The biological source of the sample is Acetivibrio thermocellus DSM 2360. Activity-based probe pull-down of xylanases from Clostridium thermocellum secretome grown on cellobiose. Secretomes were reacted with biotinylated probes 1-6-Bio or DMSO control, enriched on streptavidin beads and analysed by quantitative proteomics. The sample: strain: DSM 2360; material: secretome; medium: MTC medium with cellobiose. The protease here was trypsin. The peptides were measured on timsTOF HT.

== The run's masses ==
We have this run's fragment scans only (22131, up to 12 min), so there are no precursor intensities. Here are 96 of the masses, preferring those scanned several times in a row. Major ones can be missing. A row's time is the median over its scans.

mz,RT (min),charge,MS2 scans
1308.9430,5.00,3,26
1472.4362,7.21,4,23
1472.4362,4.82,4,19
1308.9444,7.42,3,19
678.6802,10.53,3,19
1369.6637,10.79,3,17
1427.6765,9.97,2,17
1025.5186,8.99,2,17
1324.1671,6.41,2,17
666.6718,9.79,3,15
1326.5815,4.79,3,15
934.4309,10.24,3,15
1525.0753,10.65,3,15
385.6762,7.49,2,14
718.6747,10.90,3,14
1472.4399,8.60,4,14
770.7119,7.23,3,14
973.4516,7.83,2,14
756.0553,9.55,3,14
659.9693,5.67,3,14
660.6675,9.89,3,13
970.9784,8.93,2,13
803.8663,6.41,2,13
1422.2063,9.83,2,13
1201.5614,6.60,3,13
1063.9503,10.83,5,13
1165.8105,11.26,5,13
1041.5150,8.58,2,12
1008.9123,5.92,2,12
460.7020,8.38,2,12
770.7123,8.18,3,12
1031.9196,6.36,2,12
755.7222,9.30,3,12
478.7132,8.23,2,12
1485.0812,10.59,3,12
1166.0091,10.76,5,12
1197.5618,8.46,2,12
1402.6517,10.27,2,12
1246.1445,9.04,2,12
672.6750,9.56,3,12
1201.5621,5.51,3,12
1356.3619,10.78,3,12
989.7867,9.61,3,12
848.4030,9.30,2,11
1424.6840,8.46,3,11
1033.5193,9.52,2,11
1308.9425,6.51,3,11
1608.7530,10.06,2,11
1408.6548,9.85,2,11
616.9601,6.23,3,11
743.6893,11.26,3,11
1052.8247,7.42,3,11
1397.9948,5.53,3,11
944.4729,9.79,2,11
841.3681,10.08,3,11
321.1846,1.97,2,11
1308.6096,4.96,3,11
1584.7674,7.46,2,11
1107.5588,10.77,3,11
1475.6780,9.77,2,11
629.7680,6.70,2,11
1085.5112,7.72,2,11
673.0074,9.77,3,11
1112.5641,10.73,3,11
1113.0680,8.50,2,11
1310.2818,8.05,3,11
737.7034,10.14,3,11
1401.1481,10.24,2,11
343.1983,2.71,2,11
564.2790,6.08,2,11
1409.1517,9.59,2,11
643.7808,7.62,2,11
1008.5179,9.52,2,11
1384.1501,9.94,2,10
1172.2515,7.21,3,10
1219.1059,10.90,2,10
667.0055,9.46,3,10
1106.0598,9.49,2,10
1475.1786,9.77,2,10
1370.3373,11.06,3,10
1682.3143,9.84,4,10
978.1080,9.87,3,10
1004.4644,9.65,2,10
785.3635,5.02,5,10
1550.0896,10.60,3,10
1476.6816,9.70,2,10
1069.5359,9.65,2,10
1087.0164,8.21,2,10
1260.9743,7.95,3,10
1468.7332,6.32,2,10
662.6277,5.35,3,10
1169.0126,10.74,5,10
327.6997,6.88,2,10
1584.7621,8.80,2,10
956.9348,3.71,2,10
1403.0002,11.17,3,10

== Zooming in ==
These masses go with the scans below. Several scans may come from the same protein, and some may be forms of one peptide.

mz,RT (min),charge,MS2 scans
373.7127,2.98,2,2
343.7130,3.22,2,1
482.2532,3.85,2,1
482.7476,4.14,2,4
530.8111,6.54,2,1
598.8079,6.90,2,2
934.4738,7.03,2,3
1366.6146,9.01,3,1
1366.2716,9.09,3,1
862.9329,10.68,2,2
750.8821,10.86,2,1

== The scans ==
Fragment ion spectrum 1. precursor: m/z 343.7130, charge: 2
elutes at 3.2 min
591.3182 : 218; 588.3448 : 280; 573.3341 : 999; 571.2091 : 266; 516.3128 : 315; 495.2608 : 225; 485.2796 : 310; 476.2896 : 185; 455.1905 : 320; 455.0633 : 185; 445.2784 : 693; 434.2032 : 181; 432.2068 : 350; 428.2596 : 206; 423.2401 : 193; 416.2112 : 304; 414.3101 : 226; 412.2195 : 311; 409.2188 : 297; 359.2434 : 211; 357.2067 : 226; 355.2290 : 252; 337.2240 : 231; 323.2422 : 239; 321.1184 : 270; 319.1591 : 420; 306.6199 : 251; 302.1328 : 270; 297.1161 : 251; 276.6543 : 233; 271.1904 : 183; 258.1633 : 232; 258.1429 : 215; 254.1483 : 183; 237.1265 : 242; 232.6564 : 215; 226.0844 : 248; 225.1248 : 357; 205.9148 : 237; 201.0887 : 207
Ranked matches:
#1 LGAGLQK (prob. 0.95)
Source protein: Carbohydrate binding family 6 (Cthe_2193, A3DHG6)
Fragment assignments: 445.28 is y4 | 516.31 is y5 | 573.33 is y6 | 258.14 is y2-NH3

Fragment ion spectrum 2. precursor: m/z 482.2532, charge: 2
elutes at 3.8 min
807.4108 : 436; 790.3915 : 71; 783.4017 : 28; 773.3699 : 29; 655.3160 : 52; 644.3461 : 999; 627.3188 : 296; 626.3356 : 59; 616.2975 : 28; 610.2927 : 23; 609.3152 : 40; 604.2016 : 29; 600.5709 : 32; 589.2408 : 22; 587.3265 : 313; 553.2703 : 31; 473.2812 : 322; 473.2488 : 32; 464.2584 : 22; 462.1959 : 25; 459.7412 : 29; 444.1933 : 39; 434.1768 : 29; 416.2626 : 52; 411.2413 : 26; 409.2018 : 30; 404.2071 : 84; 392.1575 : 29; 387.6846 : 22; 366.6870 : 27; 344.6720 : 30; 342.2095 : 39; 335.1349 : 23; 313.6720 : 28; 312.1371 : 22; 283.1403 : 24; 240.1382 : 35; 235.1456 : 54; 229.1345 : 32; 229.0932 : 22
Ranked matches:
#1 GVYGNGGLAR (prob. 0.99)
Source protein: Carbohydrate binding family 6 (Cthe_2193, A3DHG6)
Fragment assignments: 416.26 is y4 | 473.28 is y5 | 587.33 is y6 | 644.35 is y7 | 807.41 is y8 | 404.21 is y8²⁺ | 342.21 is y3-NH3 | 627.32 is y7-NH3 | 790.39 is y8-NH3 | 473.25 is precursor-H2O²⁺ | 229.09 is int. GNG | 335.13 is int. YGN | 392.16 is int. YGNG

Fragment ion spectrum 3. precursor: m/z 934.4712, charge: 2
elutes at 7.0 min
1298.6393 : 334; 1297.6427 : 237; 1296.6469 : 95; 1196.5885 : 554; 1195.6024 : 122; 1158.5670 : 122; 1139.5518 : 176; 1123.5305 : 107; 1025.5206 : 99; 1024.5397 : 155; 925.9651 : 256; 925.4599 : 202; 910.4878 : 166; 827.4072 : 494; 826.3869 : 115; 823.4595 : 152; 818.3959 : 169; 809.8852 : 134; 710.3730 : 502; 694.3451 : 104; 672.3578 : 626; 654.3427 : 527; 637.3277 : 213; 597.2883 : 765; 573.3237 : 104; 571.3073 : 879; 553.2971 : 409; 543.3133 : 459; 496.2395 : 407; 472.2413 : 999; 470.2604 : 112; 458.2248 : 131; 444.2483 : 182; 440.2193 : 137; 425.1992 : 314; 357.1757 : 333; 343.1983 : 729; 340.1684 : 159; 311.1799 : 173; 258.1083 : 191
Ranked matches:
#1 TLQEVTGN[Deamidated]NSIITADYK (prob. 0.60)
#2 TLQEVTGNN[Deamidated]SIITADYK (prob. 0.35)
The peaks do not settle the modification site.
Source protein: Carbohydrate binding family 6 (Cthe_2193, A3DHG6)
Fragment assignments, assuming the first: 425.20 is y3 | 496.24 is y4 | 597.29 is y5 | 710.37 is y6 | 823.46 is y7 | 910.49 is y8 | 1024.54 is y9 | 1139.55 is y10 | 1196.59 is y11 | 1297.64 is y12 | 827.41 is y15²⁺ | 343.20 is b3 | 472.24 is b4 | 571.31 is b5 | 672.36 is b6 | 1158.57 is b11 | 818.40 is y15-H2O²⁺ | 553.30 is b5-H2O | 654.34 is b6-H2O | 826.39 is b8-H2O | 444.25 is a4 | 543.31 is a5 | 925.46 is precursor-H2O²⁺ | 925.97 is precursor-NH3²⁺ | 258.11 is int. QE | 357.18 is int. QEV | 458.22 is int. QEVT | 470.26 is int. LQEV | 1298.64 is y12 isotope

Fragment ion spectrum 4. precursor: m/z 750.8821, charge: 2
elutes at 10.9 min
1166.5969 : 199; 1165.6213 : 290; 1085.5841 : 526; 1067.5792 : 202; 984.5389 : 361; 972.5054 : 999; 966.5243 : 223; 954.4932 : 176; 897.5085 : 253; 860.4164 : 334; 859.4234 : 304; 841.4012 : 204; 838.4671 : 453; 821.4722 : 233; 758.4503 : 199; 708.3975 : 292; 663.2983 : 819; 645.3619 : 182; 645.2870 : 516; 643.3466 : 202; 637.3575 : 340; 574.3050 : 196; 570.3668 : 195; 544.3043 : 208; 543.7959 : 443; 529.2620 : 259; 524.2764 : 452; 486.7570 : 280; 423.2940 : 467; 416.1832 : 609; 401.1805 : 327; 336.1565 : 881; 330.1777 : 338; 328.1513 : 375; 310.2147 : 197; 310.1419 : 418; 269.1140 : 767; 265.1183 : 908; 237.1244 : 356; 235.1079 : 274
Ranked matches:
#1 TYAPETPVLLFSY (prob. 0.99)
Source protein: Carbohydrate binding family 6 (Cthe_2193, A3DHG6)
Fragment assignments: 269.11 is y2 | 416.18 is y3 | 529.26 is y4 | 838.47 is y7 | 1165.62 is y10 | 265.12 is b2 | 336.16 is b3 | 663.30 is b6 | 859.42 is b8 | 972.51 is b9 | 1085.58 is b10 | 645.29 is b6-H2O | 841.40 is b8-H2O | 954.49 is b9-H2O | 1067.58 is b10-H2O | 237.12 is a2 | 235.11 is int. YA | 310.14 is int. PET-H2O | 310.21 is int. PVL | 328.15 is int. PET | 423.29 is int. PVLL | 524.28 is int. PETPV | 570.37 is int. PVLLF | 637.36 is int. PETPVL

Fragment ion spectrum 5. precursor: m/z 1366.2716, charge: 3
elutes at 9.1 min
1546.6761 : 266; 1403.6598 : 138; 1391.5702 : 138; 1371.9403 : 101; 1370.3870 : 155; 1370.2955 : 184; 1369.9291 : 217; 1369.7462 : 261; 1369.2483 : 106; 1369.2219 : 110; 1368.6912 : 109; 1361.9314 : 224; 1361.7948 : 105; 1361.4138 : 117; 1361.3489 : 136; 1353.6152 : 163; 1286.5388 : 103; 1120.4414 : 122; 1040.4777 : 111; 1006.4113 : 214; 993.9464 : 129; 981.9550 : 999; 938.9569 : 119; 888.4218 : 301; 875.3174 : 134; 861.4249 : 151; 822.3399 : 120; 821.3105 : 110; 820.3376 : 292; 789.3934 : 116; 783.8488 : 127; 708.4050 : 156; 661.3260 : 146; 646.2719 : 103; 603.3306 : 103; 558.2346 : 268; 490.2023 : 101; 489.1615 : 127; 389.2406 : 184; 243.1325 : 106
Ranked matches:
#1 IEAEDFDWGGN[Deamidated]GVSYYDTDSVNVGGQYRPDEGVDIEK (prob. 0.55)
#2 IEAEDFDWGGNGVSYYDTDSVNVGGQYRPDEGVDIEK picked at isotope +1 (prob. 0.30)
Either deamidation, or the instrument picked a heavier isotope.
Source protein: Carbohydrate binding family 6 (Cthe_2193, A3DHG6)
Fragment assignments, assuming the first: 389.24 is y3 | 603.33 is y5 | 789.39 is y7 | 888.42 is y16²⁺ | 1353.62 is y24²⁺ | 243.13 is b2 | 558.23 is b5 | 820.34 is b7 | 1006.41 is b8 | 1120.44 is b10 | 1391.57 is b13

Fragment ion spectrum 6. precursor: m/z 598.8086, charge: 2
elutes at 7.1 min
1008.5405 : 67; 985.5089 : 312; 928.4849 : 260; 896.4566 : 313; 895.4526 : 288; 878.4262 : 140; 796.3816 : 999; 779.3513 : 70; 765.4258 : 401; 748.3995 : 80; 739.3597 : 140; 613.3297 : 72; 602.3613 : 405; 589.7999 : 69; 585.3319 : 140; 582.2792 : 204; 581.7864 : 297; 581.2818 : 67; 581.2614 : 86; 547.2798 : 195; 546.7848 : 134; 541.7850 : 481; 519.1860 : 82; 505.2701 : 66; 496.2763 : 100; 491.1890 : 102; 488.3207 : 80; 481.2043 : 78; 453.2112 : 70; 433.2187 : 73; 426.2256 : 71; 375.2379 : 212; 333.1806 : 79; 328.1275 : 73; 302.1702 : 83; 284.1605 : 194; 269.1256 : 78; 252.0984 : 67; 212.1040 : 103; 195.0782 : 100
Ranked matches:
#1 NPGYYNLSLR (prob. 0.99)
Source protein: Carbohydrate binding family 6 (Cthe_2193, A3DHG6)
Fragment assignments: 375.24 is y3 | 488.32 is y4 | 602.36 is y5 | 765.43 is y6 | 928.48 is y7 | 985.51 is y8 | 541.79 is y9²⁺ | 212.10 is b2 | 269.13 is b3 | 585.33 is y5-NH3 | 748.40 is y6-NH3 | 195.08 is b2-NH3 | 252.10 is b3-NH3 | 589.80 is precursor-H2O²⁺

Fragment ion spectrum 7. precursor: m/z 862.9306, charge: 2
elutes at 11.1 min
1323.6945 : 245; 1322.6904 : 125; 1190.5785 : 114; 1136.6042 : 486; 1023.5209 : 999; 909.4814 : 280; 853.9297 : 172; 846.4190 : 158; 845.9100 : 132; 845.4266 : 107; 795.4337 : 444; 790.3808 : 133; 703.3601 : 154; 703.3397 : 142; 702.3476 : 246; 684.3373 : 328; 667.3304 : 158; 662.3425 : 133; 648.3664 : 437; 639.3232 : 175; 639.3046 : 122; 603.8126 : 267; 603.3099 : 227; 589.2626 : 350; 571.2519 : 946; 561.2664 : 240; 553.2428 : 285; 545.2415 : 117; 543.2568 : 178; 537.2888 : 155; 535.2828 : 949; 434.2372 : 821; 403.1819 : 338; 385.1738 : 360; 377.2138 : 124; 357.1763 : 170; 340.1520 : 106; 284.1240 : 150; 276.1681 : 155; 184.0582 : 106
Ranked matches:
#1 ETATWINNFLTGTTR (prob. 0.99)
Source protein: Carbohydrate binding family 6 (Cthe_2193, A3DHG6)
Fragment assignments: 276.17 is y2 | 377.21 is y3 | 434.24 is y4 | 535.28 is y5 | 648.37 is y6 | 795.43 is y7 | 909.48 is y8 | 1023.52 is y9 | 1136.60 is y10 | 1322.69 is y11 | 403.18 is b4 | 589.26 is b5 | 702.35 is b6 | 1190.58 is b10 | 703.36 is y12-H2O²⁺ | 284.12 is b3-H2O | 385.17 is b4-H2O | 571.25 is b5-H2O | 684.34 is b6-H2O | 561.27 is a5 | 853.93 is precursor-H2O²⁺

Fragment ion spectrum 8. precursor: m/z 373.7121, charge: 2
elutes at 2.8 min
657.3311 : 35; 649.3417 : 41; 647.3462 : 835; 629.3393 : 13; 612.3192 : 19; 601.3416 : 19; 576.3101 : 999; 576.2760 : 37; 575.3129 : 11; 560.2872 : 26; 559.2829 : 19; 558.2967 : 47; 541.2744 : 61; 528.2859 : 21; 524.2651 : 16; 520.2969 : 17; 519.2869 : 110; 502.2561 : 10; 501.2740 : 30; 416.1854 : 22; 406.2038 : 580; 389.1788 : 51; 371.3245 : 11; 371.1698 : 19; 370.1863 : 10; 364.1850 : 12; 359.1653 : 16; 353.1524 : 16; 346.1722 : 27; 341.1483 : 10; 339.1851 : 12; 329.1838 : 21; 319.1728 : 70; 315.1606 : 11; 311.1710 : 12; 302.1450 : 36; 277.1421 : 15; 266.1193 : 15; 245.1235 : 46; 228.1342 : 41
Ranked matches:
#1 VAGISGSR (prob. 0.99)
Source protein: Carbohydrate binding family 6 (Cthe_2193, A3DHG6)
Fragment assignments: 319.17 is y3 | 406.20 is y4 | 519.29 is y5 | 576.31 is y6 | 647.35 is y7 | 228.13 is b3 | 245.12 is y2-NH3 | 302.15 is y3-NH3 | 389.18 is y4-NH3 | 501.27 is y5-H2O | 502.26 is y5-NH3 | 558.30 is y6-H2O | 559.28 is y6-NH3 | 629.34 is y7-H2O | 329.18 is int. AGIS

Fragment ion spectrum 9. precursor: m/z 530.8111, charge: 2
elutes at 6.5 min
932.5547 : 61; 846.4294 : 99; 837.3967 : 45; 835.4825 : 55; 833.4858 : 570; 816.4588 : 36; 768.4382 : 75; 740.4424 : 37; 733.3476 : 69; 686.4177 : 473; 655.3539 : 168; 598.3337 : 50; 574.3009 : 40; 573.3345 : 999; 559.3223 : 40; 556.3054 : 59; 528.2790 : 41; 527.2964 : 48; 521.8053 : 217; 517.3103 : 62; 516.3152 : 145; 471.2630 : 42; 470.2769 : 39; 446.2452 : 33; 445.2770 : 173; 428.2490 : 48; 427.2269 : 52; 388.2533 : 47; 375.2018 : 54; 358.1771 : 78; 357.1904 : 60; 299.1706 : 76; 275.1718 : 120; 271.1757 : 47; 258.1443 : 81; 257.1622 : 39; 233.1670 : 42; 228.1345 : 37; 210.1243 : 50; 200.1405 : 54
Against scan 1, the neutral mass is about 374.20 Da heavier. Recurring here: that scan's y4, y5 and y6.
Ranked matches:
#1 QVFLGAGLQK (prob. 0.99)
Source protein: Carbohydrate binding family 6 (Cthe_2193, A3DHG6)
Fragment assignments: 275.17 is y2 | 388.25 is y3 | 445.28 is y4 | 516.32 is y5 | 573.33 is y6 | 686.42 is y7 | 833.49 is y8 | 932.55 is y9 | 228.13 is b2 | 375.20 is b3 | 257.16 is y2-H2O | 258.14 is y2-NH3 | 428.25 is y4-NH3 | 556.31 is y6-NH3 | 816.46 is y8-NH3 | 210.12 is b2-H2O | 357.19 is b3-H2O | 358.18 is b3-NH3 | 470.28 is b4-H2O | 471.26 is b4-NH3 | 527.30 is b5-H2O | 528.28 is b5-NH3 | 598.33 is b6-H2O | 655.35 is b7-H2O | 768.44 is b8-H2O | 200.14 is a2 | 521.81 is precursor-H2O²⁺ | 299.17 is int. GLQ

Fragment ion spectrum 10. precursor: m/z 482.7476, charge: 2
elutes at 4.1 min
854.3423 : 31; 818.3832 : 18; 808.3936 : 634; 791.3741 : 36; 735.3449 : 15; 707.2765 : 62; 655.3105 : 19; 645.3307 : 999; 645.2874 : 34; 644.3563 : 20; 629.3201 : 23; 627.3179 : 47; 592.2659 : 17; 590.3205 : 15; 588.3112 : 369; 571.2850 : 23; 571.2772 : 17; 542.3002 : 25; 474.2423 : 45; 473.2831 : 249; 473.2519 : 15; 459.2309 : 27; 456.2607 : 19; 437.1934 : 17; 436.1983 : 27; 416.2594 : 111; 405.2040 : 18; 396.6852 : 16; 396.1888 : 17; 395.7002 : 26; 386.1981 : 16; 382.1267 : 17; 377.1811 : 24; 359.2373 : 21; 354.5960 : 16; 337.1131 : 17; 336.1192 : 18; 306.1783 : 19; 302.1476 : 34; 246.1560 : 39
Against scan 2, the neutral mass is about 0.99 Da heavier. The peaks in common include scan 2's y4 and y5. Shifted by that mass: that scan's y6 to 588.31, y7 to 645.33, y8 to 808.39.
Ranked matches:
#1 GVYGN[Deamidated]GGLAR (prob. 0.99)
Source protein: Carbohydrate binding family 6 (Cthe_2193, A3DHG6)
Fragment assignments: 246.16 is y2 | 359.24 is y3 | 416.26 is y4 | 473.28 is y5 | 588.31 is y6 | 645.33 is y7 | 808.39 is y8 | 377.18 is b4 | 456.26 is y5-NH3 | 571.29 is y6-NH3 | 791.37 is y8-NH3 | 396.19 is y8-NH3²⁺ | 302.15 is b3-H2O | 336.12 is int. YGN[Deamidated]

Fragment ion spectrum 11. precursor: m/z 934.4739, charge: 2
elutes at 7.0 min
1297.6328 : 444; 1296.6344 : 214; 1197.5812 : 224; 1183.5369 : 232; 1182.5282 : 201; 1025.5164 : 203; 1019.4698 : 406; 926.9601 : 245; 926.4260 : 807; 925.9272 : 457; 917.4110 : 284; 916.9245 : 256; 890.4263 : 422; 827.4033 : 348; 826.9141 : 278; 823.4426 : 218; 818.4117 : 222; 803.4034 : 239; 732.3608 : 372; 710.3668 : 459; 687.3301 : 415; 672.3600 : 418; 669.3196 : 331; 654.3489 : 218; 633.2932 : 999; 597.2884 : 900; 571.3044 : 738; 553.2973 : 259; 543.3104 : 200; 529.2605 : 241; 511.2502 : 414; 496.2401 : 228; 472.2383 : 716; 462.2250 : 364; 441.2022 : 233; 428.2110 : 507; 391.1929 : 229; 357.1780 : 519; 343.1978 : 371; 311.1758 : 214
Ranked matches:
#1 TLQEVTGNN[Deamidated]SIITADYK (prob. 0.85)
Source protein: Carbohydrate binding family 6 (Cthe_2193, A3DHG6)
Fragment assignments: 496.24 is y4 | 597.29 is y5 | 710.37 is y6 | 823.44 is y7 | 1025.52 is y9 | 1297.63 is y12 | 827.40 is y15²⁺ | 343.20 is b3 | 472.24 is b4 | 571.30 is b5 | 672.36 is b6 | 818.41 is y15-H2O²⁺ | 553.30 is b5-H2O | 654.35 is b6-H2O | 543.31 is a5 | 357.18 is int. QEV

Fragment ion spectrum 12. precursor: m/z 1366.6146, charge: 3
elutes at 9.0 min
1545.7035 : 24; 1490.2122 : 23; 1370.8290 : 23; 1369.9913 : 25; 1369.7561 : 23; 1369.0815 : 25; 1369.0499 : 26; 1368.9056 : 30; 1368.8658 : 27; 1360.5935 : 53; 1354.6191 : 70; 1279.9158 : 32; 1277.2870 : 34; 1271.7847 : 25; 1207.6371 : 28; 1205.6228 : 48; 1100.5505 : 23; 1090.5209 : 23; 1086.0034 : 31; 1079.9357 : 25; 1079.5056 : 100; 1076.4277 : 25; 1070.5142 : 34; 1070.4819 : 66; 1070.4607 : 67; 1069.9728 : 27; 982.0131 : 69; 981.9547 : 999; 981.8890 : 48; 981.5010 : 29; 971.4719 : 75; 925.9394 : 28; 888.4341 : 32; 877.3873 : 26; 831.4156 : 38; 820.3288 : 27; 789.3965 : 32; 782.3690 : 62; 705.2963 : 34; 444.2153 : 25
Ranked matches:
#1 IEAEDFDWGGNGVSYYDTDSVNVGGQYRPDEGVDIEK picked at isotope +2 (prob. 0.55)
Source protein: Carbohydrate binding family 6 (Cthe_2193, A3DHG6), if the peptide is right
Fragment assignments: 789.40 is y7 | 831.42 is y15²⁺ | 888.43 is y16²⁺ | 981.50 is y18²⁺ | 1545.70 is y29²⁺ | 705.30 is b6 | 820.33 is b7

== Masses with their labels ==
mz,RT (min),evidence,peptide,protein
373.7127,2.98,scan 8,VAGISGSR,Carbohydrate binding family 6 (A3DHG6)
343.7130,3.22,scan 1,LGAGLQK,Carbohydrate binding family 6 (A3DHG6)
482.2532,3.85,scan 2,GVYGNGGLAR,Carbohydrate binding family 6 (A3DHG6)
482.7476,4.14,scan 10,GVYGN[Deamidated]GGLAR,Carbohydrate binding family 6 (A3DHG6)
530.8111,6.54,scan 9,QVFLGAGLQK,Carbohydrate binding family 6 (A3DHG6)
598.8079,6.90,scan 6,NPGYYNLSLR,Carbohydrate binding family 6 (A3DHG6)
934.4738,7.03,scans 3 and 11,TLQEVTGNN[Deamidated]SIITADYK,Carbohydrate binding family 6 (A3DHG6)
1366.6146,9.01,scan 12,IEAEDFDWGGNGVSYYDTDSVNVGGQYRPDEGVDIEK picked at isotope +2 (uncertain),"Carbohydrate binding family 6 (A3DHG6), if the peptide is right"
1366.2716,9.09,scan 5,IEAEDFDWGGN[Deamidated]GVSYYDTDSVNVGGQYRPDEGVDIEK (uncertain),Carbohydrate binding family 6 (A3DHG6)
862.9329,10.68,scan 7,ETATWINNFLTGTTR,Carbohydrate binding family 6 (A3DHG6)
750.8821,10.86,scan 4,TYAPETPVLLFSY,Carbohydrate binding family 6 (A3DHG6)

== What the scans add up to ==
- Scans 1, 2, 3, 4, 5, 6, 7, 8, 9, 10 and 11: 9 peptides of Carbohydrate binding family 6 (Cthe_2193, A3DHG6). These scans cover residues 202-214, 351-412, 439-456, 487-496 and 536-552 of its 948 residues. Scan 12 may belong here too.